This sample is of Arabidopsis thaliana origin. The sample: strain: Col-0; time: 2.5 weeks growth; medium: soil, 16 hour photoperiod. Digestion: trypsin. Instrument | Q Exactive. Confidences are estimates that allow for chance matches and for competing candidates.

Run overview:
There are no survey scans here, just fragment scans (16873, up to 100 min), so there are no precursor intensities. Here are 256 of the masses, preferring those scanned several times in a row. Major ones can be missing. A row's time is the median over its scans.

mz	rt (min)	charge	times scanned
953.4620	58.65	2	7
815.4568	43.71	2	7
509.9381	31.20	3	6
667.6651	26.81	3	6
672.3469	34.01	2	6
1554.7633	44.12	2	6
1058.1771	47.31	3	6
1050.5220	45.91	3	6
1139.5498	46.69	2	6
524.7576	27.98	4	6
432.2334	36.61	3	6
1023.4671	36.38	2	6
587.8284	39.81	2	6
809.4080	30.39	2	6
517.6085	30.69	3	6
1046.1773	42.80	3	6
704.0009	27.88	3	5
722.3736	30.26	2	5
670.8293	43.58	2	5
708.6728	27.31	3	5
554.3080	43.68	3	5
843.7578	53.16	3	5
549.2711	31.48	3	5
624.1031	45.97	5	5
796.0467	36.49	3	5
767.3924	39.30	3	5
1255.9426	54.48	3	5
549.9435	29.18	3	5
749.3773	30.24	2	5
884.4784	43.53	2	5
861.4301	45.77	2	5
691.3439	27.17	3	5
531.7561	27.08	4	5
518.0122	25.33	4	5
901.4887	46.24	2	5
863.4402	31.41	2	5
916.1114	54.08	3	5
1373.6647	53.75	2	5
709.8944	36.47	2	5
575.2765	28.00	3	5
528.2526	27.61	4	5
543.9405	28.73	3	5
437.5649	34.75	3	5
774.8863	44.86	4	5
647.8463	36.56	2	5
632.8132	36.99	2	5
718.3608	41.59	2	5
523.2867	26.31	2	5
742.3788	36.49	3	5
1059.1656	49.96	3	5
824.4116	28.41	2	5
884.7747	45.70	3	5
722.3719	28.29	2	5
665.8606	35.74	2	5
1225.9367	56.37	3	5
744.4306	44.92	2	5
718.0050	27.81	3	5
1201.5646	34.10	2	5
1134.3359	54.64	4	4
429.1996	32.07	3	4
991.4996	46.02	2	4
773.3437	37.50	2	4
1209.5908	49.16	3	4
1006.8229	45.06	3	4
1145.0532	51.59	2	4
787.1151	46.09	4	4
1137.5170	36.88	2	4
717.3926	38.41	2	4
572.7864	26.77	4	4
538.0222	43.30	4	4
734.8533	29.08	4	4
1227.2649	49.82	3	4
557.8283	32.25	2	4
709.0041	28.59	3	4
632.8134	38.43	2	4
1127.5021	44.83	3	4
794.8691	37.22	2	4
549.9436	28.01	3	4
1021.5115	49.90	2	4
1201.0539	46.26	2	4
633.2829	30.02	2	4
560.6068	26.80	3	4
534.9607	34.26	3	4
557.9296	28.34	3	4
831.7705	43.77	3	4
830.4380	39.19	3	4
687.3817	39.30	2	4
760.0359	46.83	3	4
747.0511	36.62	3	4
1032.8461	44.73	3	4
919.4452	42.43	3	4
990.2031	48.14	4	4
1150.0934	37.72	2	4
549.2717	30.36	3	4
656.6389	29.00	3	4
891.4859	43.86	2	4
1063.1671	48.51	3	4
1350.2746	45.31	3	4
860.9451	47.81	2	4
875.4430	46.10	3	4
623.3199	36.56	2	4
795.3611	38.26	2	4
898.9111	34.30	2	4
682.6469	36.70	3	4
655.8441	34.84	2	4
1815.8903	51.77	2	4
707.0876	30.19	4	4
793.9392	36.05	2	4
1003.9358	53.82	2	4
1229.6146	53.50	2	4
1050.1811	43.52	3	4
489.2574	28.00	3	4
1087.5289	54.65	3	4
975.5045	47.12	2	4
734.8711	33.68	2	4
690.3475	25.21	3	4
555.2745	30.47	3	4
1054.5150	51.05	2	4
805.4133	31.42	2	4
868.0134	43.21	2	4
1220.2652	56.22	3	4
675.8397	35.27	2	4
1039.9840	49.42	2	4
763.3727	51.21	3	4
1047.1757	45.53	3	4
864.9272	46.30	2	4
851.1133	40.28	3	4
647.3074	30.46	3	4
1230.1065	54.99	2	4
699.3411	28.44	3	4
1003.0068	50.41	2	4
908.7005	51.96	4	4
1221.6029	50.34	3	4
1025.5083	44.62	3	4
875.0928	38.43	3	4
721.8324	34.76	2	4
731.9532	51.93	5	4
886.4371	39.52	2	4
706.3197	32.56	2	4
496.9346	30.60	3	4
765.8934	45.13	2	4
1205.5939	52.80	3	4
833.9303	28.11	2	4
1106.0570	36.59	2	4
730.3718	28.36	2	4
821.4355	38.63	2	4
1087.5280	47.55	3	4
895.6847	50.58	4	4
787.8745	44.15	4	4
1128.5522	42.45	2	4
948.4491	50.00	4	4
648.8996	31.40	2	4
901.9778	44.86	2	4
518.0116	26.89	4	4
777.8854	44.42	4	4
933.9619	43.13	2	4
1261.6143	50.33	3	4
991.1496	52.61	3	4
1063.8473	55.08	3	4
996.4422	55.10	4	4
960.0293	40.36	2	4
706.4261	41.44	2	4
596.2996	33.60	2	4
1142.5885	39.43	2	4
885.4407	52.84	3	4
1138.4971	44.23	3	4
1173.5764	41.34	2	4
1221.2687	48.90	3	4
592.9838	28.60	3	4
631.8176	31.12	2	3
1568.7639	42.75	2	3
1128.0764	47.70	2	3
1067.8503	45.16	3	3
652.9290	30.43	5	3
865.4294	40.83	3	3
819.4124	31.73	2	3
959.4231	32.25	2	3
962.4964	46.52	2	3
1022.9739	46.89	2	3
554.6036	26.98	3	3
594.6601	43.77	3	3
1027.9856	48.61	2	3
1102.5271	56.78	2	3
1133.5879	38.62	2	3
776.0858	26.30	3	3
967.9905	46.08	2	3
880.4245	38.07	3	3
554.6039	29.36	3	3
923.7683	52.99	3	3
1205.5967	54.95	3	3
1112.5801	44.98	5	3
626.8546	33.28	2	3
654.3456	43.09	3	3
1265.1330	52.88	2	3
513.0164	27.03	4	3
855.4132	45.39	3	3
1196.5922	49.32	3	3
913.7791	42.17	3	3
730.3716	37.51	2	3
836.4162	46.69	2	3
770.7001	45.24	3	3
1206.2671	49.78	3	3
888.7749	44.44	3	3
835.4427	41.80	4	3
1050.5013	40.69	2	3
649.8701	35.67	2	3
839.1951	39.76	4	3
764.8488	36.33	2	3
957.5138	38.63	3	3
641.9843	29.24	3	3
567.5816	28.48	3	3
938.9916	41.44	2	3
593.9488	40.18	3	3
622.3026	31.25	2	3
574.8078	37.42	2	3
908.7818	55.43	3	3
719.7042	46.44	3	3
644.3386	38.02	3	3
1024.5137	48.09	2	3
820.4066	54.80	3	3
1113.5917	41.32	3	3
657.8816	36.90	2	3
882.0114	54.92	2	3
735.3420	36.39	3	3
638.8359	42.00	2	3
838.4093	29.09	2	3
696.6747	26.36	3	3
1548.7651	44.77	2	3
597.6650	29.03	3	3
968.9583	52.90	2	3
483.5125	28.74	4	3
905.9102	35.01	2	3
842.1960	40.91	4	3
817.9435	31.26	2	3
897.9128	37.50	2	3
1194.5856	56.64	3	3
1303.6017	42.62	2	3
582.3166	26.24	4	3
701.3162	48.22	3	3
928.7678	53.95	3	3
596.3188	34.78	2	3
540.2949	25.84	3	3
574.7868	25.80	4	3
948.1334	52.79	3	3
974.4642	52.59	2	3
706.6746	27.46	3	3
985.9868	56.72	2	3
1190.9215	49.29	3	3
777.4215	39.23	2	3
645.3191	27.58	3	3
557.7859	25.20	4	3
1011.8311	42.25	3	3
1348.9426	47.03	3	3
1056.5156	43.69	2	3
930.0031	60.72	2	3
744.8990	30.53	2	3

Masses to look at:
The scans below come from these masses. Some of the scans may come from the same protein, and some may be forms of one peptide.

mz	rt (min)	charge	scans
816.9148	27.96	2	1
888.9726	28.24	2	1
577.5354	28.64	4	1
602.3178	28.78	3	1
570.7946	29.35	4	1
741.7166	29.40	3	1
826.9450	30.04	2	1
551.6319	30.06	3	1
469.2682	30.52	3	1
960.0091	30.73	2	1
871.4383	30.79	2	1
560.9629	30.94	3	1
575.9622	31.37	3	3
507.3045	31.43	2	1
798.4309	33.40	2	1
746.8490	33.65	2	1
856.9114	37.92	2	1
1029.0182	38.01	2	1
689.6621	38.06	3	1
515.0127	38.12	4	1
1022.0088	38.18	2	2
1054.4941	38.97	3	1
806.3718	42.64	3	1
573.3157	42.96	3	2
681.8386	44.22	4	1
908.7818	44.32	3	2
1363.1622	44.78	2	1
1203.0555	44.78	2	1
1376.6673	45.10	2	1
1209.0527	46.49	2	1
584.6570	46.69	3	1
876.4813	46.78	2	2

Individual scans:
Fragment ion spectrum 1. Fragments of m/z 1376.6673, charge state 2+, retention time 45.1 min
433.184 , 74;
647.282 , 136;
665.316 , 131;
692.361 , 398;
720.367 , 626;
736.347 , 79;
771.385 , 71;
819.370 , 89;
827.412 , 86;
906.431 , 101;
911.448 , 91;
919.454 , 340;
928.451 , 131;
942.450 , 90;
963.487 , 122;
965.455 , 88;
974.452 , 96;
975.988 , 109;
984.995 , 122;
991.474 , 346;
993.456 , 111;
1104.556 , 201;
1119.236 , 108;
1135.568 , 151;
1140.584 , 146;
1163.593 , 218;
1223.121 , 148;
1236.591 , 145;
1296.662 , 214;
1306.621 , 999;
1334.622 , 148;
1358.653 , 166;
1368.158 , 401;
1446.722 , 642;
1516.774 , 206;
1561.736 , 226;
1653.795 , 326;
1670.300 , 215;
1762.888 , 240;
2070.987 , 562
Explained peaks:
mz,ion
1236.591,y11
1446.722,y13
1561.736,y14
2070.987,y19
991.474,b9
1104.556,b10
1306.621,b12
1516.774,b14
1653.795,b15
827.412,b15²⁺
928.451,b17²⁺
984.995,b18²⁺
1223.121,b22²⁺
665.316,b6-NH3
736.347,b7-NH3
974.452,b9-NH3
919.454,b17-H2O²⁺
975.988,b18-H2O²⁺
1140.584,b21-H2O²⁺
1368.158,precursor-NH3²⁺
Best hit: GPLNNWATHLSDPLHTTIIDTFS[Formyl]SS, 10% or GPLNNWATHLSDPLHTTIIDTFSS[Formyl]S, 10% or GPLNNWATHLSDPLHTTIIDTFSSS[Formyl], 10%
Protein: Chlorophyll a-b binding protein CP29.2, chloroplastic (LHCB4.2, Q9XF88) (or a close relative), if the peptide is right

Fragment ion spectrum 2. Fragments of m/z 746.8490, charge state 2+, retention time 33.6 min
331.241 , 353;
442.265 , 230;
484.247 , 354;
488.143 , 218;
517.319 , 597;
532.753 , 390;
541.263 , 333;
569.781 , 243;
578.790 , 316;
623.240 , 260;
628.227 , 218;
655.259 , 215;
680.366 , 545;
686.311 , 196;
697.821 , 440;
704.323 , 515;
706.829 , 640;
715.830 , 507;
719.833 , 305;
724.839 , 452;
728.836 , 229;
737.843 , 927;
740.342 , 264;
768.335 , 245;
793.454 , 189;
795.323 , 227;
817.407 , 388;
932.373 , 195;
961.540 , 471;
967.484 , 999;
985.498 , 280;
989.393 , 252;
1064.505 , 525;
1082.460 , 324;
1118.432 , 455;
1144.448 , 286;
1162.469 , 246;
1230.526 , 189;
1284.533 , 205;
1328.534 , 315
Explained peaks:
mz,ion
541.263,y5
704.323,y6
817.407,y7
985.498,y9
1162.469,b10
686.311,y6-H2O
967.484,y9-H2O
484.247,y9-H2O²⁺
1144.448,b10-H2O
737.843,precursor-H2O²⁺
Best hit: YETNPALYGELAK and an aluminium ion in place of three protons (+23.958 Da), position not fixed by the fragments, 40%
Protein: Beta carbonic anhydrase 1, chloroplastic (BCA1, P27140) (or a close relative), if the peptide is right

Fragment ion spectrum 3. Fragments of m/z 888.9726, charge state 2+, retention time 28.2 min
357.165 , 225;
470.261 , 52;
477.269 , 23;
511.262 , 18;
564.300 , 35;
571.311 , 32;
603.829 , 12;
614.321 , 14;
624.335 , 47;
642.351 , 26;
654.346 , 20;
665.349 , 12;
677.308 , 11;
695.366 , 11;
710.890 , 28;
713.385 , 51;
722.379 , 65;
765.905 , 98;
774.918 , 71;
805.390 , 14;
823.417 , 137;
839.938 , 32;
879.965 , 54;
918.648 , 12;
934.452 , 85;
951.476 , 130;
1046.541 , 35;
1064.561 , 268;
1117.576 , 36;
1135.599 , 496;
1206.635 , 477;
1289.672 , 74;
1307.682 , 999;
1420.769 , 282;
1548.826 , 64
Explained peaks:
mz,ion
477.269,y4
564.300,y5
665.349,y6
823.417,y8
951.476,y9
1064.561,y10
1135.599,y11
1206.635,y12
1307.682,y13
654.346,y13²⁺
1420.769,y14
710.890,y14²⁺
1548.826,y15
774.918,y15²⁺
470.261,b4
571.311,b5
642.351,b6
713.385,b7
934.452,y9-NH3
1046.541,y10-H2O
1289.672,y13-H2O
765.905,y15-H2O²⁺
624.335,b6-H2O
879.965,precursor-H2O²⁺
Best hit: VEQITAALQTGTSSDKK, 99%
Protein: Beta carbonic anhydrase 1, chloroplastic (BCA1, P27140)

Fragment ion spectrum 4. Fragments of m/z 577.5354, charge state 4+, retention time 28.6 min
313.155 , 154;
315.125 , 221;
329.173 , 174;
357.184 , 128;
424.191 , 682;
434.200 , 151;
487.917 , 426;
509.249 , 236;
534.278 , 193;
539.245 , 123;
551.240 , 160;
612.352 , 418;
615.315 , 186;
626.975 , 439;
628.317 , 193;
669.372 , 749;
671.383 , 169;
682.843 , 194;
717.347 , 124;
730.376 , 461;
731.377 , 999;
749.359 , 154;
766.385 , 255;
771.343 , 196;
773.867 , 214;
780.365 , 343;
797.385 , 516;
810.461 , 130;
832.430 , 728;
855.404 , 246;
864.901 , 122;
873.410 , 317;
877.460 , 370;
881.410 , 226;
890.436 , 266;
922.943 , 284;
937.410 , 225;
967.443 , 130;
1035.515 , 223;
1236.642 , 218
Explained peaks: none
Best hit: unknown

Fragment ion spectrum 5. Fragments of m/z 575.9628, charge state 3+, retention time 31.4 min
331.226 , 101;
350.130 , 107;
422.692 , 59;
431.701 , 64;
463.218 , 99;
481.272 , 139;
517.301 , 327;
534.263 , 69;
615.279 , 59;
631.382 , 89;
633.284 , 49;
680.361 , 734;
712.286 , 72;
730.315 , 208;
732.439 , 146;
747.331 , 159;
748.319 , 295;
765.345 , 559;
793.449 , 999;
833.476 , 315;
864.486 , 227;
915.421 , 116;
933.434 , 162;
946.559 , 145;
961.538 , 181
Explained peaks:
mz,ion
517.301,y5
680.361,y6
793.449,y7
864.486,y8
961.538,y9
481.272,y9²⁺
765.345,b6
431.701,b7²⁺
933.434,b8
633.284,b5-H2O
747.331,b6-H2O
748.319,b6-NH3
422.692,b7-H2O²⁺
915.421,b8-H2O
463.218,int LYGE
Best hit: EKYETNPALYGELAK, 90%
Protein: Beta carbonic anhydrase 1, chloroplastic (BCA1, P27140) (or a close relative)

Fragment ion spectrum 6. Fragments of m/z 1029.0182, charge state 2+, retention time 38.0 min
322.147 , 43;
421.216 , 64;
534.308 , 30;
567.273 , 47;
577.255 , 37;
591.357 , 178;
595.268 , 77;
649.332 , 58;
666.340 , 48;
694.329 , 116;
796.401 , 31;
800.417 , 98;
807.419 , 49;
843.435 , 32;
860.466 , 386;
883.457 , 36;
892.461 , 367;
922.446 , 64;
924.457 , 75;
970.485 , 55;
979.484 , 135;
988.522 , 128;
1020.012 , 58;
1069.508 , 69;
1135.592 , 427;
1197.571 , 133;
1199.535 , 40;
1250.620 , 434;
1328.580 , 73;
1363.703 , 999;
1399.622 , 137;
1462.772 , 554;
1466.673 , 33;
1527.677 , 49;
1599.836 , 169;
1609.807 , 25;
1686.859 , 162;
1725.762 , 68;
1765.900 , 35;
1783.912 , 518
Explained peaks:
mz,ion
591.357,y5
860.466,y8
988.522,y9
1135.592,y10
1250.620,y11
1363.703,y12
1462.772,y13
1599.836,y14
800.417,y14²⁺
1686.859,y15
1783.912,y16
892.461,y16²⁺
979.484,y17²⁺
595.268,b5
694.329,b6
807.419,b7
922.446,b8
1069.508,b9
1197.571,b10
1466.673,b13
843.435,y8-NH3
1765.900,y16-H2O
883.457,y16-H2O²⁺
970.485,y17-H2O²⁺
577.255,b5-H2O
567.273,a5
666.340,a6
1020.012,precursor-H2O²⁺
534.308,int PSHVL
649.332,int PSHVLD
Best hit: VC[Propionamide]PSHVLDFQPGDAFVVR, 90%
Protein: Beta carbonic anhydrase 1, chloroplastic (BCA1, P27140)

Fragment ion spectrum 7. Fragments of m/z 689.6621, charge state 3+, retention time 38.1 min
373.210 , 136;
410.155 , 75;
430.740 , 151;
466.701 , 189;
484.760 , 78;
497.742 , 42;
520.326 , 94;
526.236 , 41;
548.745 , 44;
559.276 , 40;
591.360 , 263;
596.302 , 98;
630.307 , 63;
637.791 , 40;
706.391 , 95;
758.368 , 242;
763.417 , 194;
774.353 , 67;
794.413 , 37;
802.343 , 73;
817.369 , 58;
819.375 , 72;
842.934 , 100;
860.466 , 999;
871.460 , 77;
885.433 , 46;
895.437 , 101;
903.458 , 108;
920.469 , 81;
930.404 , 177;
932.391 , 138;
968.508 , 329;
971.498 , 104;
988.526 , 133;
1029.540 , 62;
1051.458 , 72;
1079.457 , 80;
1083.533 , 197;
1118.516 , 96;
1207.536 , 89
Explained peaks:
mz,ion
520.326,y4
591.360,y5
706.391,y6
763.417,y7
860.466,y8
430.740,y8²⁺
988.526,y9
637.791,y11²⁺
932.391,b8
466.701,b8²⁺
1079.457,b9
1207.536,b10
373.210,y7-H2O²⁺
971.498,y9-NH3
895.437,y16-H2O²⁺
Best hit: VC[Carbamidomethyl]PSHVLDFQPGDAFVVR with an aluminium ion in place of three protons (+23.958 Da) (unlocalised), 40%
Protein: Beta carbonic anhydrase 1, chloroplastic (BCA1, P27140), if the peptide is right

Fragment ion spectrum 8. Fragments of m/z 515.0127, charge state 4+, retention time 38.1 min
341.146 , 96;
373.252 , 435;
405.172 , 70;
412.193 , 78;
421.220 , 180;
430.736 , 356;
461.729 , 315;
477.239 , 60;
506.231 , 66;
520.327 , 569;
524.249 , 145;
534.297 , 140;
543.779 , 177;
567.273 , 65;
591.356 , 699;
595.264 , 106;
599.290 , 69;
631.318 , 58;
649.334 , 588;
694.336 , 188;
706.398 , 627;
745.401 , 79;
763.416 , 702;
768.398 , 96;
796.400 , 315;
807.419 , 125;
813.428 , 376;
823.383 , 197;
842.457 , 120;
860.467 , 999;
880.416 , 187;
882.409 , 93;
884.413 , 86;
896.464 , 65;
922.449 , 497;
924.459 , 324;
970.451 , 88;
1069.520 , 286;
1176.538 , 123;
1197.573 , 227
The same neutral mass as scan 6, in a different charge state and at about the same time. Recurring here: scan 6's b5, b6, b7, b8, b9, b10, y5 and y8.
Explained peaks:
mz,ion
373.252,y3
520.327,y4
591.356,y5
706.398,y6
763.416,y7
860.467,y8
430.736,y8²⁺
595.264,b5
694.336,b6
807.419,b7
922.449,b8
461.729,b8²⁺
1069.520,b9
1197.573,b10
599.290,b10²⁺
745.401,y7-H2O
842.457,y8-H2O
567.273,a5
341.146,int PGDA
421.220,int PSHV
649.334,int PSHVLD
Best hit: VC[Propionamide]PSHVLDFQPGDAFVVR, 70%
Protein: Beta carbonic anhydrase 1, chloroplastic (BCA1, P27140), if the peptide is right

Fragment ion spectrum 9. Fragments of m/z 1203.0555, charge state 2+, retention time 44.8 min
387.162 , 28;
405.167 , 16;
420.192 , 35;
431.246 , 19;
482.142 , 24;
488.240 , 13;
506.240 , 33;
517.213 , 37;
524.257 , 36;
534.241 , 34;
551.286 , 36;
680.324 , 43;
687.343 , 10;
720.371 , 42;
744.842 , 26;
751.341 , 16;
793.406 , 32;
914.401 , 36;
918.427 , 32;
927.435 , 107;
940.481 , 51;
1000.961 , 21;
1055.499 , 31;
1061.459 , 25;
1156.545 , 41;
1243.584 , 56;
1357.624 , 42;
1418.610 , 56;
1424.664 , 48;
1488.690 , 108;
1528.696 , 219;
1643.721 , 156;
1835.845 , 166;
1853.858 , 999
Explained peaks:
mz,ion
551.286,y4
680.324,y5
793.406,y6
940.481,y7
1055.499,y8
1156.545,y9
1243.584,y10
1357.624,y11
1528.696,y13
1643.721,y14
1853.858,y16
927.435,y16²⁺
1000.961,y17²⁺
1835.845,y16-H2O
918.427,y16-H2O²⁺
387.162,b4-H2O
534.241,b5-H2O
Best hit: GLM[Oxidation]SFPLDGNNSTDFIEDW[Trp->Kynurenin]VK, 85%
Protein: Beta carbonic anhydrase 1, chloroplastic (BCA1, P27140) (or a close relative)

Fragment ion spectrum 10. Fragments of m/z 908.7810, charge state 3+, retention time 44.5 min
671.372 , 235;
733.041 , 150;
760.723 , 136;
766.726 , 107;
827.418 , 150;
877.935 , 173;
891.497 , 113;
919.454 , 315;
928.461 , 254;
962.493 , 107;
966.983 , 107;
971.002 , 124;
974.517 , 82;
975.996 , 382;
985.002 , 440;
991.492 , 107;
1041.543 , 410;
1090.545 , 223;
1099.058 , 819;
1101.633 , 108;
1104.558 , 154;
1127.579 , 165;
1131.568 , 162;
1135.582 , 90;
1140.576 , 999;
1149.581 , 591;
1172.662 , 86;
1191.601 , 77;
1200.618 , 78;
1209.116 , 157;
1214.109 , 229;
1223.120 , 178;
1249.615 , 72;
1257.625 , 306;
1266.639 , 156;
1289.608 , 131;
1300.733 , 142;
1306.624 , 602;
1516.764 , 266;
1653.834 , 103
Explained peaks:
mz,ion
991.492,b9
1104.558,b10
1191.601,b11
1306.624,b12
1516.764,b14
1653.834,b15
827.418,b15²⁺
877.935,b16²⁺
928.461,b17²⁺
985.002,b18²⁺
1041.543,b19²⁺
1099.058,b20²⁺
1149.581,b21²⁺
1223.120,b22²⁺
1266.639,b23²⁺
1289.608,b12-NH3
919.454,b17-H2O²⁺
975.996,b18-H2O²⁺
1090.545,b20-NH3²⁺
1140.576,b21-H2O²⁺
1214.109,b22-H2O²⁺
1257.625,b23-H2O²⁺
Best hit: GPLNNWATHLSDPLHTTIIDTFSSS, 99%
Protein: Chlorophyll a-b binding protein CP29.2, chloroplastic (LHCB4.2, Q9XF88) (or a close relative)

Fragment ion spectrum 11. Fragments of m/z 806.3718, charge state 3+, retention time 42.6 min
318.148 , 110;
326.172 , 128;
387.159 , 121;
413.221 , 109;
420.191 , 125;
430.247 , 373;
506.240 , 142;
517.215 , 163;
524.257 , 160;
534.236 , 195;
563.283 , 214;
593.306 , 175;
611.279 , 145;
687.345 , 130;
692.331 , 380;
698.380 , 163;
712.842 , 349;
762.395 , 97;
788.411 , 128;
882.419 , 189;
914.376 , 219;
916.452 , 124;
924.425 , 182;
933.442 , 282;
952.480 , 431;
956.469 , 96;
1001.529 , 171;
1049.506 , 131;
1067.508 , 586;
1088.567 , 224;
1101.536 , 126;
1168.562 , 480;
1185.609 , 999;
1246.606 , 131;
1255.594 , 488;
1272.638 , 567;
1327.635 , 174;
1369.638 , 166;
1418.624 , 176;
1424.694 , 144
Against scan 9, the neutral mass is about 12.00 Da heavier. Shifted by that mass: scan 9's y4 to 563.283, y5 to 692.331, y7 to 952.480, y8 to 1067.508, y9 to 1168.562.
Explained peaks:
mz,ion
563.283,y4
692.331,y5
952.480,y7
1067.508,y8
1168.562,y9
1255.594,y10
1369.638,y11
933.442,y16²⁺
318.148,b3
762.395,b7
430.247,y3-H2O
1049.506,y8-H2O
924.425,y16-H2O²⁺
534.236,b5-H2O
326.172,int PLD
611.279,int PLDGNN
Best hit: GLM[Oxidation]SFPLDGNNSTDFIEDW[Oxidation]VK, 70%
Protein: Beta carbonic anhydrase 1, chloroplastic (BCA1, P27140) (or a close relative), if the peptide is right

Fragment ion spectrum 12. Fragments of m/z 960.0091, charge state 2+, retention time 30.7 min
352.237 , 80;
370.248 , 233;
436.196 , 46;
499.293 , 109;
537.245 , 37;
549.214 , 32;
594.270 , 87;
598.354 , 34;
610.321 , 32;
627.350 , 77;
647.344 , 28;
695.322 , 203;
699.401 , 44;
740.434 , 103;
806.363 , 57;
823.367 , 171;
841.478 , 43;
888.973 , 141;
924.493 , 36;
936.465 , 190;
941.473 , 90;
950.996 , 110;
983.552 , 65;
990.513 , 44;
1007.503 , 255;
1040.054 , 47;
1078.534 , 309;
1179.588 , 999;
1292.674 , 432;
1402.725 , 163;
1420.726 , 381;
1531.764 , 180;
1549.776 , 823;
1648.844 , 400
Explained peaks:
mz,ion
594.270,y6
695.322,y7
936.465,y9
1007.503,y10
1078.534,y11
1179.588,y12
1292.674,y13
1420.726,y14
1549.776,y15
1648.844,y16
888.973,y17²⁺
924.493,y18²⁺
370.248,b4
499.293,b5
627.350,b6
740.434,b7
841.478,b8
983.552,b10
806.363,y8-NH3
1402.725,y14-H2O
1531.764,y15-H2O
352.237,b4-H2O
610.321,b6-NH3
950.996,precursor-H2O²⁺
Best hit: AAKVEQITAALQTGTSSDK, 99%
Protein: Beta carbonic anhydrase 1, chloroplastic (BCA1, P27140)

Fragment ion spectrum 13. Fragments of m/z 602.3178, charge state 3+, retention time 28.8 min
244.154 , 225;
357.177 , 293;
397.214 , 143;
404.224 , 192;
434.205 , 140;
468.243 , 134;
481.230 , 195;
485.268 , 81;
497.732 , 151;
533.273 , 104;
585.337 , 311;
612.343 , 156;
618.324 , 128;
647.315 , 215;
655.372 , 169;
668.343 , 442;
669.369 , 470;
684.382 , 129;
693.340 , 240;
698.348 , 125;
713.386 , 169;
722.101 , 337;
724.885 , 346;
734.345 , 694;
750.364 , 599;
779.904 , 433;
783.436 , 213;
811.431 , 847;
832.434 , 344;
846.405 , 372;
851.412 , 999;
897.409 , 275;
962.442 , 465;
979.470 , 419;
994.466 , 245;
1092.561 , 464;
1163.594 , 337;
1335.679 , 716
Explained peaks:
mz,ion
693.340,y6
750.364,y7
851.412,y8
979.470,y9
1092.561,y10
1163.594,y11
1335.679,y13
668.343,y13²⁺
724.885,y14²⁺
357.177,b3
713.386,b7
962.442,y9-NH3
481.230,y9-H2O²⁺
779.904,y15-H2O²⁺
Best hit: VEQITAALQTGTS[Formyl]SDKK, 35% or VEQITAALQTGTSS[Formyl]DKK, 35% or VEQITAALQTGT[Formyl]SSDKK, 20%
Protein: Beta carbonic anhydrase 1, chloroplastic (BCA1, P27140)

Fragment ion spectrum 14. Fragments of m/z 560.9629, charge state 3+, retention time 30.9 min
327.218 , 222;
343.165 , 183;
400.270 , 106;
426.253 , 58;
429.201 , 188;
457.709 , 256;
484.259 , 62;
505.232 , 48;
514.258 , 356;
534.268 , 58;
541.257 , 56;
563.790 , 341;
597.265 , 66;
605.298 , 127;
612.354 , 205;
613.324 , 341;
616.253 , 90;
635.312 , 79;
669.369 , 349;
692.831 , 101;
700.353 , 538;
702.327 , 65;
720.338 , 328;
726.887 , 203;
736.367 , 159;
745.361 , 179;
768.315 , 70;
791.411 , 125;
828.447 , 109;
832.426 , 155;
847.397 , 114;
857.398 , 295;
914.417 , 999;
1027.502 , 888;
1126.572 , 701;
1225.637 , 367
Explained peaks:
mz,ion
534.268,y5
720.338,y7
857.398,y8
429.201,y8²⁺
914.417,y9
457.709,y9²⁺
1027.502,y10
514.258,y10²⁺
1126.572,y11
563.790,y11²⁺
1225.637,y12
613.324,y12²⁺
726.887,y14²⁺
791.411,y15²⁺
343.165,b3
702.327,y7-H2O
Best hit: VENIVVIGHS[Formyl]AC[Carbamidomethyl]GGIK, 85%
Protein: Beta carbonic anhydrase 1, chloroplastic (BCA1, P27140) (or a close relative)

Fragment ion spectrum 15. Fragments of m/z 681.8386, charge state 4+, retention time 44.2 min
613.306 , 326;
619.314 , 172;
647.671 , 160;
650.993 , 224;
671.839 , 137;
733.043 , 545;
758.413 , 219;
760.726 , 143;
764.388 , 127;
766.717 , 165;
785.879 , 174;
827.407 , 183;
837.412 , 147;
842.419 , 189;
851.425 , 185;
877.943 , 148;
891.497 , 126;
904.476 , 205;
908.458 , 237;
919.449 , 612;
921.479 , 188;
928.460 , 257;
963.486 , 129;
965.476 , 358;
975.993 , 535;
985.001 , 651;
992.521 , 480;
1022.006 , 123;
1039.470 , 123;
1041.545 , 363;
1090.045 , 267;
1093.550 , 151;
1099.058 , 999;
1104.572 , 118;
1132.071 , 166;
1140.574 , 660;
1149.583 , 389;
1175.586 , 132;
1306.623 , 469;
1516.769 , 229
The same neutral mass as scan 10, in a different charge state and at about the same time. Shared peaks include scan 10's b14, b15²⁺, b16²⁺, b17²⁺, b18²⁺, b19²⁺, b20²⁺ and b21²⁺.
Explained peaks:
mz,ion
1022.006,y19²⁺
1104.572,b10
1306.623,b12
1516.769,b14
827.407,b15²⁺
877.943,b16²⁺
928.460,b17²⁺
619.314,b17³⁺
985.001,b18²⁺
1041.545,b19²⁺
1099.058,b20²⁺
733.043,b20³⁺
1149.583,b21²⁺
766.717,b21³⁺
851.425,y8-H2O
919.449,b17-H2O²⁺
975.993,b18-H2O²⁺
1090.045,b20-H2O²⁺
1140.574,b21-H2O²⁺
Best hit: GPLNNWATHLSDPLHTTIIDTFSSS, 90%
Protein: Chlorophyll a-b binding protein CP29.2, chloroplastic (LHCB4.2, Q9XF88) (or a close relative)

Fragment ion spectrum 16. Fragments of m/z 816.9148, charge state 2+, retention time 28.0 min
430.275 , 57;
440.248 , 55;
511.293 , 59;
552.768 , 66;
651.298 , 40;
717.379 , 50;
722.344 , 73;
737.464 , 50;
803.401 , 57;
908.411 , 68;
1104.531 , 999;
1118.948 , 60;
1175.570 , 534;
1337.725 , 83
Explained peaks:
mz,ion
722.344,y7
908.411,y9
1104.531,y11
552.768,y11²⁺
1175.570,y12
440.248,b5-H2O
511.293,b6-H2O
Best hit: TVSGIAPVADASSSQSR, 90%
Protein: Protein COFACTOR ASSEMBLY OF COMPLEX C SUBUNIT B CCB4, chloroplastic (CCB4, Q6NQK9)

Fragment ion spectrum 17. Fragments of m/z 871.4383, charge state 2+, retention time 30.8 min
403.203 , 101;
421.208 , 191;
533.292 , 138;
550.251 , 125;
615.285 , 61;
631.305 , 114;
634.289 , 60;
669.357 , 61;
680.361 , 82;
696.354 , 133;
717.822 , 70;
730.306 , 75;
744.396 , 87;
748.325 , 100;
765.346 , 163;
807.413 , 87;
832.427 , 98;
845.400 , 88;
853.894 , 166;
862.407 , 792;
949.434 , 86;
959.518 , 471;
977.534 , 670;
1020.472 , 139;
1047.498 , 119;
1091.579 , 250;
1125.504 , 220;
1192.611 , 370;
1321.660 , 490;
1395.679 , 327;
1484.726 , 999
Explained peaks:
mz,ion
680.361,y6
977.534,y9
1091.579,y10
1192.611,y11
1321.660,y12
1484.726,y13
421.208,b3
550.251,b4
765.346,b6
949.434,b8
959.518,y9-H2O
403.203,b3-H2O
748.325,b6-NH3
Best hit: EKYETNP[Oxidation]ALYGELAK, 25%
Protein: Beta carbonic anhydrase 1, chloroplastic (BCA1, P27140) (or a close relative), if the peptide is right

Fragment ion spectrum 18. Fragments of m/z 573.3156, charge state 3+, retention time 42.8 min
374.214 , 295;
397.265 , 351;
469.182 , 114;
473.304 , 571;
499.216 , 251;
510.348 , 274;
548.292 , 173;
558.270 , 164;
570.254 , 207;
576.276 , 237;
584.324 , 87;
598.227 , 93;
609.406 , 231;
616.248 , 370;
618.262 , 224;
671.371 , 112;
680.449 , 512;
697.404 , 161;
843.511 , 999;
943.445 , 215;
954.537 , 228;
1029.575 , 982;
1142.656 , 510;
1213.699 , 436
Explained peaks:
mz,ion
510.348,y4
609.406,y5
680.449,y6
843.511,y7
1029.575,y8
1142.656,y9
1213.699,y10
671.371,y12²⁺
576.276,b7
558.270,b7-H2O
Best hit: YGGVGAAIE[Carbamidomethyl]YAVLHLK, 90%
Protein: Beta carbonic anhydrase 1, chloroplastic (BCA1, P27140)

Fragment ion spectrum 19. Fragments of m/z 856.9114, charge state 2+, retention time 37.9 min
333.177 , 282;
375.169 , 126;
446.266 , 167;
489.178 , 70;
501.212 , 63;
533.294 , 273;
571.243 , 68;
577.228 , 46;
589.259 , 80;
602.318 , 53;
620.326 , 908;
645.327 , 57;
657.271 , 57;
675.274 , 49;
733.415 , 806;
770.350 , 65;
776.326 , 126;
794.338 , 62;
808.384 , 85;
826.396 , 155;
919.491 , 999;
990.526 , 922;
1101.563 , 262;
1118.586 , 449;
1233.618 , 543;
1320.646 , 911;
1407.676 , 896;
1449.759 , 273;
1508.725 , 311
Explained peaks:
mz,ion
333.177,y3
446.266,y4
533.294,y5
620.326,y6
733.415,y7
919.491,y8
990.526,y9
1118.586,y10
1233.618,y11
1320.646,y12
1407.676,y13
1508.725,y14
794.338,b8
602.318,y6-H2O
1101.563,y10-NH3
375.169,b4-H2O
577.228,b6-H2O
776.326,b8-H2O
501.212,int DQAW
Best hit: GFTSSDQAWISSIGEK, 99%
Protein: Protein COFACTOR ASSEMBLY OF COMPLEX C SUBUNIT B CCB4, chloroplastic (CCB4, Q6NQK9)

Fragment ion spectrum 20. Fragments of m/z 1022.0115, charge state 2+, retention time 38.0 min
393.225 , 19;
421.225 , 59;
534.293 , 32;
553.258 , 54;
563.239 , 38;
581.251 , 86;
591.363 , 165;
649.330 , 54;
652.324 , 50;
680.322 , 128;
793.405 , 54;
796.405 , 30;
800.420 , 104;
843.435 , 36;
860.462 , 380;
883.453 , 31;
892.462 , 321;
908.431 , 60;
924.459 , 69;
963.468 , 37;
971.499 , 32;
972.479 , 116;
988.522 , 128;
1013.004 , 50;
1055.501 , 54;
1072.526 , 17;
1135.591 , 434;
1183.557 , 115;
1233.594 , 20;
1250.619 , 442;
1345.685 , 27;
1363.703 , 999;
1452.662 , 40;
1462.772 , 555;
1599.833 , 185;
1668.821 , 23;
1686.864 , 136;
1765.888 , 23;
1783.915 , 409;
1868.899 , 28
Against scan 6, the neutral mass is about 14.01 Da lighter. Shared peaks include scan 6's y11, y12, y13, y14, y14²⁺, y15, y16 and y16²⁺. Moved by the same mass: that scan's b5 to 581.251, b6 to 680.322, b7 to 793.405, b8 to 908.431, b9 to 1055.501.
Explained peaks:
mz,ion
591.363,y5
860.462,y8
988.522,y9
1135.591,y10
1250.619,y11
1363.703,y12
1462.772,y13
1599.833,y14
800.420,y14²⁺
1686.864,y15
1783.915,y16
892.462,y16²⁺
972.479,y17²⁺
581.251,b5
680.322,b6
793.405,b7
908.431,b8
1055.501,b9
1183.557,b10
1452.662,b13
1868.899,b17
843.435,y8-NH3
971.499,y9-NH3
1233.594,y11-NH3
1345.685,y12-H2O
883.453,y16-H2O²⁺
963.468,y17-H2O²⁺
563.239,b5-H2O
553.258,a5
652.324,a6
1013.004,precursor-H2O²⁺
649.330,int PSHVLD
Best hit: VC[Carbamidomethyl]PSHVLDFQPGDAFVVR, 99%
Protein: Beta carbonic anhydrase 1, chloroplastic (BCA1, P27140)

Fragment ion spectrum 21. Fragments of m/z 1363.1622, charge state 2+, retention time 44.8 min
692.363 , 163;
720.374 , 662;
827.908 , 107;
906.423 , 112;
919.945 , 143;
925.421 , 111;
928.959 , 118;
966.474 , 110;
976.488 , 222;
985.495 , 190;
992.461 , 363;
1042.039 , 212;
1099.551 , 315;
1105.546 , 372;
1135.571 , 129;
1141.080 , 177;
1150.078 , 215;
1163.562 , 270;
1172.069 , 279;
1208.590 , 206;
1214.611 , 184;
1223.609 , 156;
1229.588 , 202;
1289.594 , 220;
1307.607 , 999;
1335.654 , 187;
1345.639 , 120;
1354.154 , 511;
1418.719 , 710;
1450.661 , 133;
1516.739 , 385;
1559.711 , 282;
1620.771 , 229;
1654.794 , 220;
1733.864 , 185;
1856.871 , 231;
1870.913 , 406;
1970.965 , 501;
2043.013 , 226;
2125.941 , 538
Against scan 15, this peptide measures about 0.98 Da heavier. Shifted by that mass, divided by the ion's charge: scan 15's b10 to 1105.546, b12 to 1307.607, b15²⁺ to 827.908, b17²⁺ to 928.959, b18²⁺ to 985.495.
Explained peaks:
mz,ion
1208.590,y11
1418.719,y13
1620.771,y15
1733.864,y16
1870.913,y17
2043.013,y19
1172.069,y21²⁺
1229.588,y22²⁺
992.461,b9
1105.546,b10
1307.607,b12
1654.794,b15
827.908,b15²⁺
928.959,b17²⁺
985.495,b18²⁺
1042.039,b19²⁺
1099.551,b20²⁺
1150.078,b21²⁺
1223.609,b22²⁺
1163.562,y21-NH3²⁺
1289.594,b12-H2O
919.945,b17-H2O²⁺
976.488,b18-H2O²⁺
1141.080,b21-H2O²⁺
1214.611,b22-H2O²⁺
1354.154,precursor-H2O²⁺
Best hit: GPLN[Deamidated]NWATHLSDPLHTTIIDTFSSS, 90% or GPLNN[Deamidated]WATHLSDPLHTTIIDTFSSS, 5%
Protein: Chlorophyll a-b binding protein CP29.2, chloroplastic (LHCB4.2, Q9XF88) (or a close relative)

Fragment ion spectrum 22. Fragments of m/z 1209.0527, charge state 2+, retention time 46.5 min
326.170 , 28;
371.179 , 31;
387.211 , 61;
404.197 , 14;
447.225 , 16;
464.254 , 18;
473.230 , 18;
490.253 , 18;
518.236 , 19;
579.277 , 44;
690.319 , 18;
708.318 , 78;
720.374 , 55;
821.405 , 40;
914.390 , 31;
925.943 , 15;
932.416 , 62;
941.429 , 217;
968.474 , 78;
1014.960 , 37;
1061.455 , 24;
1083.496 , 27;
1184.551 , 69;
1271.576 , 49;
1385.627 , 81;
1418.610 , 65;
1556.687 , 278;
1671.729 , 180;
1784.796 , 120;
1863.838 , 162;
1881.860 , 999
Explained peaks:
mz,ion
464.254,y3
579.277,y4
708.318,y5
821.405,y6
968.474,y7
1083.496,y8
1184.551,y9
1271.576,y10
1385.627,y11
1556.687,y13
1671.729,y14
1784.796,y15
1881.860,y16
941.429,y16²⁺
1014.960,y17²⁺
447.225,y3-NH3
690.319,y5-H2O
1863.838,y16-H2O
932.416,y16-H2O²⁺
371.179,b4-H2O
518.236,b5-H2O
326.170,int PLD
Best hit: GLMSFPLDGNNSTDFIEDW[Dioxidation]VK, 90%
Protein: Beta carbonic anhydrase 1, chloroplastic (BCA1, P27140) (or a close relative)

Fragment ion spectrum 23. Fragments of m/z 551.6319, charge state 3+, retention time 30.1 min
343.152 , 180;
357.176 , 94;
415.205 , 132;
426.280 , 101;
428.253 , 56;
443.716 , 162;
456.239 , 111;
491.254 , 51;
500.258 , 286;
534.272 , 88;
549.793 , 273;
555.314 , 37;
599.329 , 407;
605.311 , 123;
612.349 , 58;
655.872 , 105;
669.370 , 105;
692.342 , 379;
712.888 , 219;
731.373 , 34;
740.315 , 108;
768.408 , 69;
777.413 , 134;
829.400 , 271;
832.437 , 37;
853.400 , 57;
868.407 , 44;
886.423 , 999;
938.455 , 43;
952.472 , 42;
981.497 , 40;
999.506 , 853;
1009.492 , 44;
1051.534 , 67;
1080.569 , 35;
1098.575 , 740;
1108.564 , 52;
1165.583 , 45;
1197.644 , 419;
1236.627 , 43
Relative to scan 14, this peptide measures about 27.99 Da lighter. Shared peaks include scan 14's y5. Shifted by that mass, divided by the ion's charge: scan 14's y7 to 692.342, y8 to 829.400, y8²⁺ to 415.205, y9 to 886.423, y9²⁺ to 443.716.
Explained peaks:
mz,ion
534.272,y5
605.311,y6
692.342,y7
829.400,y8
415.205,y8²⁺
886.423,y9
443.716,y9²⁺
999.506,y10
500.258,y10²⁺
1098.575,y11
549.793,y11²⁺
1197.644,y12
599.329,y12²⁺
655.872,y13²⁺
712.888,y14²⁺
777.413,y15²⁺
555.314,b5
868.407,y9-H2O
981.497,y10-H2O
491.254,y10-H2O²⁺
1080.569,y11-H2O
768.408,y15-H2O²⁺
357.176,int ENI
Best hit: VENIVVIGHSAC[Carbamidomethyl]GGIK, 99%
Protein: Beta carbonic anhydrase 1, chloroplastic (BCA1, P27140) (or a close relative)

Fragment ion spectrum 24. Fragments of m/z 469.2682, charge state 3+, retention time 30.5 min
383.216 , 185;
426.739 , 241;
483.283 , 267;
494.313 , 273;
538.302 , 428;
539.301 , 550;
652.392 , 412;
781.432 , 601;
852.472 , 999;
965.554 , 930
Explained peaks:
mz,ion
383.216,y3
539.301,y4
652.392,y5
781.432,y6
852.472,y7
426.739,y7²⁺
965.554,y8
483.283,y8²⁺
538.302,y9-H2O²⁺
Best hit: AQLQLAEIK[Formyl]HAR, 90%
Protein: Chlorophyll a-b binding protein CP29.2, chloroplastic (LHCB4.2, Q9XF88) (or a close relative)

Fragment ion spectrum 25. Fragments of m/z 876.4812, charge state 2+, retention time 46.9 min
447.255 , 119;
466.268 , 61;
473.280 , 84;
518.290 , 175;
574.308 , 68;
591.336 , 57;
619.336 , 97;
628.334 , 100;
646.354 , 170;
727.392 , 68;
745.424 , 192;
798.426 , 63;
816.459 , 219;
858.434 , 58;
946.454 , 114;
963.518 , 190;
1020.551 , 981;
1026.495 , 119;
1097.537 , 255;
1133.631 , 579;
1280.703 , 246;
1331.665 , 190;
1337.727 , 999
Explained peaks:
mz,ion
447.255,y5
518.290,y6
646.354,y7
745.424,y8
816.459,y9
963.518,y10
1020.551,y11
1133.631,y12
1280.703,y13
1337.727,y14
619.336,b6
628.334,y7-H2O
591.336,a6
Best hit: LAMVGFLGFAVQAAATGK, 99%
Protein: Chlorophyll a-b binding protein CP29.2, chloroplastic (LHCB4.2, Q9XF88)

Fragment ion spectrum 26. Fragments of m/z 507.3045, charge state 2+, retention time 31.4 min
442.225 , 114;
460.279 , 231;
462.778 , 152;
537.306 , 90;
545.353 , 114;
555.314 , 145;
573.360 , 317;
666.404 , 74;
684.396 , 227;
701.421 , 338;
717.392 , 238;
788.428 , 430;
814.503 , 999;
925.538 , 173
Explained peaks:
mz,ion
460.279,y4
573.360,y5
701.421,y6
814.503,y7
684.396,y6-NH3
925.538,y8-NH3
462.778,y8-H2O²⁺
537.306,b5-NH3
Best hit: AQLQLAEIK, 99%
Protein: Chlorophyll a-b binding protein CP29.2, chloroplastic (LHCB4.2, Q9XF88) (or a close relative)

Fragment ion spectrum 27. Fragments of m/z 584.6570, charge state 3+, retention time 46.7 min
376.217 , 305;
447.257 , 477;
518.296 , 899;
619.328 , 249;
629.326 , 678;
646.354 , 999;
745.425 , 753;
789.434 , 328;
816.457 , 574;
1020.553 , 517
The same neutral mass as scan 25, in a different charge state and at about the same time. The peaks in common include scan 25's b6, y5, y6, y7, y8, y9 and y11.
Explained peaks:
mz,ion
376.217,y4
447.257,y5
518.296,y6
646.354,y7
745.425,y8
816.457,y9
1020.553,y11
619.328,b6
789.434,b8
629.326,y7-NH3
Best hit: LAMVGFLGFAVQAAATGK, 99%
Protein: Chlorophyll a-b binding protein CP29.2, chloroplastic (LHCB4.2, Q9XF88)

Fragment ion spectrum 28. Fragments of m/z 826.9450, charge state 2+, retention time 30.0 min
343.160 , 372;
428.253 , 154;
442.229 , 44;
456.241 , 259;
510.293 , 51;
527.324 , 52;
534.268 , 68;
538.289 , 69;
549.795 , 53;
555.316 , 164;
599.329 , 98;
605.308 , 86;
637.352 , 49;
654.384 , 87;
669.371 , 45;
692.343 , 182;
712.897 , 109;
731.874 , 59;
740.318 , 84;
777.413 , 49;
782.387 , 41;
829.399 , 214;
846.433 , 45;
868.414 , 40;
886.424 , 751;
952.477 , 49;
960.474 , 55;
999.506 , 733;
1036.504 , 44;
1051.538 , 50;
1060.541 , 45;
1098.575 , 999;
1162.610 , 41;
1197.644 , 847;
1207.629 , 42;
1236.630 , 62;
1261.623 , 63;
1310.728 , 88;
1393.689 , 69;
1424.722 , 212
Same neutral mass as scan 23, in a different charge state and at about the same time. Shared peaks include that scan's y9, y10, y11, y11²⁺, y12, y12²⁺, y14²⁺ and y15²⁺.
Explained peaks:
mz,ion
534.268,y5
605.308,y6
692.343,y7
829.399,y8
886.424,y9
999.506,y10
1098.575,y11
549.795,y11²⁺
1197.644,y12
599.329,y12²⁺
1310.728,y13
712.897,y14²⁺
777.413,y15²⁺
343.160,b3
456.241,b4
555.316,b5
654.384,b6
1393.689,b14
868.414,y9-H2O
538.289,b5-NH3
637.352,b6-NH3
1261.623,b12-H2O
428.253,a4
Best hit: VENIVVIGHSAC[Carbamidomethyl]GGIK, 99%
Protein: Beta carbonic anhydrase 1, chloroplastic (BCA1, P27140) (or a close relative)

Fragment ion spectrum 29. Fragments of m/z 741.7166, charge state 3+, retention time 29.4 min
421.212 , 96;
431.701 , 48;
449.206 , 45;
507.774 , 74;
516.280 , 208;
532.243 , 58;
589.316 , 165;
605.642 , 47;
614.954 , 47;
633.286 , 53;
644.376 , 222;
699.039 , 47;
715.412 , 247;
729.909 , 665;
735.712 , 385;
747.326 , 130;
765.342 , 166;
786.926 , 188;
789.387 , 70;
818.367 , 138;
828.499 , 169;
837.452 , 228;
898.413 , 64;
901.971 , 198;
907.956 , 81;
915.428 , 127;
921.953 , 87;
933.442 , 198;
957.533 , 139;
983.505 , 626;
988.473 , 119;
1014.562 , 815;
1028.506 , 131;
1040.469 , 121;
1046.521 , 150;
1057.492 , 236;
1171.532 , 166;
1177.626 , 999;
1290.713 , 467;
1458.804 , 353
Against scan 5, this peptide measures about 497.26 Da heavier. Recurring here: that scan's b6, b7²⁺ and b8. Moved by the same mass, divided by the ion's charge: that scan's y5 to 1014.562 (y10 here), y6 to 1177.626 (y11 here), y7 to 1290.713 (y12 here), y9 to 1458.804 (y14 here), y9²⁺ to 729.909 (y14²⁺ here).
Explained peaks:
mz,ion
516.280,y5
644.376,y6
715.412,y7
828.499,y8
957.533,y9
1014.562,y10
1177.626,y11
589.316,y11²⁺
1290.713,y12
1458.804,y14
729.909,y14²⁺
786.926,y15²⁺
837.452,y16²⁺
901.971,y17²⁺
983.505,y18²⁺
421.212,b3
765.342,b6
431.701,b7²⁺
933.442,b8
1046.521,b9
532.243,b4-H2O
633.286,b5-H2O
747.326,b6-H2O
915.428,b8-H2O
1028.506,b9-H2O
735.712,precursor-H2O³⁺
Best hit: EKYETNPALYGELAKGQSPK, 99%
Protein: Beta carbonic anhydrase 1, chloroplastic (BCA1, P27140) (or a close relative)

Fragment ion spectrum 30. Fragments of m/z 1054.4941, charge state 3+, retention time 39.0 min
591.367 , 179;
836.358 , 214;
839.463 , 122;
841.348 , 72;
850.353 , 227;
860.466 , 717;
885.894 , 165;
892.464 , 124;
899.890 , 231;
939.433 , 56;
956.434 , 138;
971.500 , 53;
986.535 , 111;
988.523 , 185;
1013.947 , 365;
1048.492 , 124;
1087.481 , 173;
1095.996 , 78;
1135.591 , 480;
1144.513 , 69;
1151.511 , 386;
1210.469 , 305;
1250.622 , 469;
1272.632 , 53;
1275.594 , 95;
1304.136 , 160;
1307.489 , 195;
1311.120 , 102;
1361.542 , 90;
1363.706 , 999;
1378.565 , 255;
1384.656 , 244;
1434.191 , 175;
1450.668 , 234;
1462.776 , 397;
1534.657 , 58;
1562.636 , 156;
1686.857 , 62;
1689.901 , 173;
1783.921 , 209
Against scan 20, this peptide measures about 1118.45 Da heavier. The peaks in common include that scan's y9, y10, y11, y12, y13, y15, y16 and y16²⁺.
Explained peaks:
mz,ion
591.367,y5
860.466,y8
988.523,y9
1135.591,y10
1250.622,y11
1363.706,y12
1462.776,y13
1686.857,y15
1783.921,y16
892.464,y16²⁺
1378.565,b12
1562.636,b14
850.353,b15²⁺
899.890,b16²⁺
956.434,b17²⁺
1013.947,b18²⁺
1087.481,b19²⁺
1151.511,b20²⁺
971.500,y9-NH3
1361.542,b12-NH3
841.348,b15-H2O²⁺
1534.657,a14
1048.492,precursor-H2O³⁺
Best hit: YM[Oxidation]VFACSDSRVCPSHVLDFQPGDAFVVR, 75% or YMVFACSDSRVCP[Oxidation]SHVLDFQPGDAFVVR, 15%
Protein: Beta carbonic anhydrase 1, chloroplastic (BCA1, P27140)

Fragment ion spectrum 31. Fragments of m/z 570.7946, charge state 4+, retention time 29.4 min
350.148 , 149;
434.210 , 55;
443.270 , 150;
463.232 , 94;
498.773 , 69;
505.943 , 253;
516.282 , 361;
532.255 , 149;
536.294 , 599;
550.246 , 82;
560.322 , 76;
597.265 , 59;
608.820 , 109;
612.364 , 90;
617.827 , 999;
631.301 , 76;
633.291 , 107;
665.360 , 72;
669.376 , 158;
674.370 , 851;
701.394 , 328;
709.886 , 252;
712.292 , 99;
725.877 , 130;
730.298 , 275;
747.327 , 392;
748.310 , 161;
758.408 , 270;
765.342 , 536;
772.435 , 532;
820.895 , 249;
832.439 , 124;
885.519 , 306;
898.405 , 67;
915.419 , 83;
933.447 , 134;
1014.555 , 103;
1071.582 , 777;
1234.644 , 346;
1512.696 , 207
Compared with scan 29, the neutral mass is about 57.02 Da heavier. Shared peaks include scan 29's b6, b8 and y5. Shifted by that mass: scan 29's y6 to 701.394, y7 to 772.435, y8 to 885.519, y9 to 1014.555, y10 to 1071.582.
Explained peaks:
mz,ion
516.282,y5
701.394,y6
772.435,y7
885.519,y8
1014.555,y9
1071.582,y10
536.294,y10²⁺
1234.644,y11
617.827,y11²⁺
674.370,y12²⁺
709.886,y13²⁺
758.408,y14²⁺
505.943,y14³⁺
550.246,b4
765.342,b6
933.447,b8
498.773,y9-H2O²⁺
608.820,y11-H2O²⁺
665.360,y12-H2O²⁺
633.291,b5-H2O
747.327,b6-H2O
748.310,b6-NH3
915.419,b8-H2O
Best hit: EKYETNPALYGELAK[Carbamidomethyl]GQSPK, 75%
Protein: Beta carbonic anhydrase 1, chloroplastic (BCA1, P27140) (or a close relative), if the peptide is right

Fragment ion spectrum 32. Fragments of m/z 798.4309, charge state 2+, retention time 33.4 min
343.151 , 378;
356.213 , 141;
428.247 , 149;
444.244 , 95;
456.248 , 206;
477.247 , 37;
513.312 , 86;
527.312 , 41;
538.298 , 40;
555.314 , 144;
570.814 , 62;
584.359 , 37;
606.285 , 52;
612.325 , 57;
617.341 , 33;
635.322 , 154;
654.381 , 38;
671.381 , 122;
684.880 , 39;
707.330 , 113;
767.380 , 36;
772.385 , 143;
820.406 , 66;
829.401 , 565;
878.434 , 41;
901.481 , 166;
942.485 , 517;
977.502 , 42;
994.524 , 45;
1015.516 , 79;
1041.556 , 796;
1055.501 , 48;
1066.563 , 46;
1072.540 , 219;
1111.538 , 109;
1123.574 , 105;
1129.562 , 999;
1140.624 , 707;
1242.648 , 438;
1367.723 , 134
Against scan 23, this peptide measures about 57.03 Da lighter. Recurring here: scan 23's b5. Shifted by that mass: that scan's y5 to 477.247, y7 to 635.322, y8 to 772.385, y9 to 829.401, y10 to 942.485.
Explained peaks:
mz,ion
477.247,y5
635.322,y7
772.385,y8
829.401,y9
942.485,y10
1041.556,y11
1140.624,y12
570.814,y12²⁺
456.248,b4
555.314,b5
654.381,b6
538.298,b5-NH3
Best hit: VENIVVIGHSACGGIK, 99%
Protein: Beta carbonic anhydrase 1, chloroplastic (BCA1, P27140) (or a close relative)

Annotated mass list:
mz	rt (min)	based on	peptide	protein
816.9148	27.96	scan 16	TVSGIAPVADASSSQSR	CCB4
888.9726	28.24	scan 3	VEQITAALQTGTSSDKK	BCA1
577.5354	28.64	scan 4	unknown	-
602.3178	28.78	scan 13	VEQITAALQTGTS[Formyl]SDKK (site uncertain)	BCA1
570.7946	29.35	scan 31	EKYETNPALYGELAK[Carbamidomethyl]GQSPK (uncertain)	BCA1 (or a close relative), if the peptide is right
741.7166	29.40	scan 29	EKYETNPALYGELAKGQSPK	BCA1 (or a close relative)
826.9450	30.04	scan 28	VENIVVIGHSAC[Carbamidomethyl]GGIK	BCA1 (or a close relative)
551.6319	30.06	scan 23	VENIVVIGHSAC[Carbamidomethyl]GGIK	BCA1 (or a close relative)
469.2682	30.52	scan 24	AQLQLAEIK[Formyl]HAR	LHCB4.2 (or a close relative)
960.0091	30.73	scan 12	AAKVEQITAALQTGTSSDK	BCA1
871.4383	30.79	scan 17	EKYETNP[Oxidation]ALYGELAK (only a guess)	BCA1 (or a close relative), if the peptide is right
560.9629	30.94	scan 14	VENIVVIGHS[Formyl]AC[Carbamidomethyl]GGIK	BCA1 (or a close relative)
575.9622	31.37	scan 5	EKYETNPALYGELAK	BCA1 (or a close relative)
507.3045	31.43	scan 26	AQLQLAEIK	LHCB4.2 (or a close relative)
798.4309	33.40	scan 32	VENIVVIGHSACGGIK	BCA1 (or a close relative)
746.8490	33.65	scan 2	YETNPALYGELAK and an aluminium ion in place of three protons (+23.958 Da), position not fixed by the fragments (only a guess)	BCA1 (or a close relative), if the peptide is right
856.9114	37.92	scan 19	GFTSSDQAWISSIGEK	CCB4
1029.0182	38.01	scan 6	VC[Propionamide]PSHVLDFQPGDAFVVR	BCA1
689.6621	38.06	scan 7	VC[Carbamidomethyl]PSHVLDFQPGDAFVVR with an aluminium ion in place of three protons (+23.958 Da) (unlocalised) (only a guess)	BCA1, if the peptide is right
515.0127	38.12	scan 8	VC[Propionamide]PSHVLDFQPGDAFVVR (uncertain)	BCA1, if the peptide is right
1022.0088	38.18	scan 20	VC[Carbamidomethyl]PSHVLDFQPGDAFVVR	BCA1
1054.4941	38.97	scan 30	YM[Oxidation]VFACSDSRVCPSHVLDFQPGDAFVVR (site uncertain)	BCA1
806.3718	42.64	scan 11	GLM[Oxidation]SFPLDGNNSTDFIEDW[Oxidation]VK (uncertain)	BCA1 (or a close relative), if the peptide is right
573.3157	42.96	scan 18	YGGVGAAIE[Carbamidomethyl]YAVLHLK	BCA1
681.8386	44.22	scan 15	GPLNNWATHLSDPLHTTIIDTFSSS	LHCB4.2 (or a close relative)
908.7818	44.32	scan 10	GPLNNWATHLSDPLHTTIIDTFSSS	LHCB4.2 (or a close relative)
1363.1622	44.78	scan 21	GPLN[Deamidated]NWATHLSDPLHTTIIDTFSSS (site uncertain)	LHCB4.2 (or a close relative)
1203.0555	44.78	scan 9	GLM[Oxidation]SFPLDGNNSTDFIEDW[Trp->Kynurenin]VK	BCA1 (or a close relative)
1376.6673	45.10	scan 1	GPLNNWATHLSDPLHTTIIDTFS[Formyl]SS (only a guess)	LHCB4.2 (or a close relative), if the peptide is right
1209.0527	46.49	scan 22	GLMSFPLDGNNSTDFIEDW[Dioxidation]VK	BCA1 (or a close relative)
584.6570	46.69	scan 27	LAMVGFLGFAVQAAATGK	LHCB4.2
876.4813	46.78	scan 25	LAMVGFLGFAVQAAATGK	LHCB4.2

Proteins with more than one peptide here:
- Scans 3, 5, 6, 9, 12, 13, 14, 18, 20, 22, 23, 28, 29, 30 and 32: 9 peptides of Beta carbonic anhydrase 1, chloroplastic (BCA1, P27140). These scans cover residues 105-124, 142-189 and 203-255 of its 347 residues. 4 of the peptides could also come from a close relative. Scans 2, 7, 8, 11, 17 and 31 may belong here too.
- Scans 10, 15, 21, 24, 25, 26 and 27: 4 peptides of Chlorophyll a-b binding protein CP29.2, chloroplastic (LHCB4.2, Q9XF88). These scans cover residues 233-287 of its 287 residues. 3 of the peptides could also come from a close relative. Scan 1 may belong here too.
- Scans 16 and 19: 2 peptides of Protein COFACTOR ASSEMBLY OF COMPLEX C SUBUNIT B CCB4, chloroplastic (CCB4, Q6NQK9). These scans cover residues 86-102 and 262-277 of its 297 residues.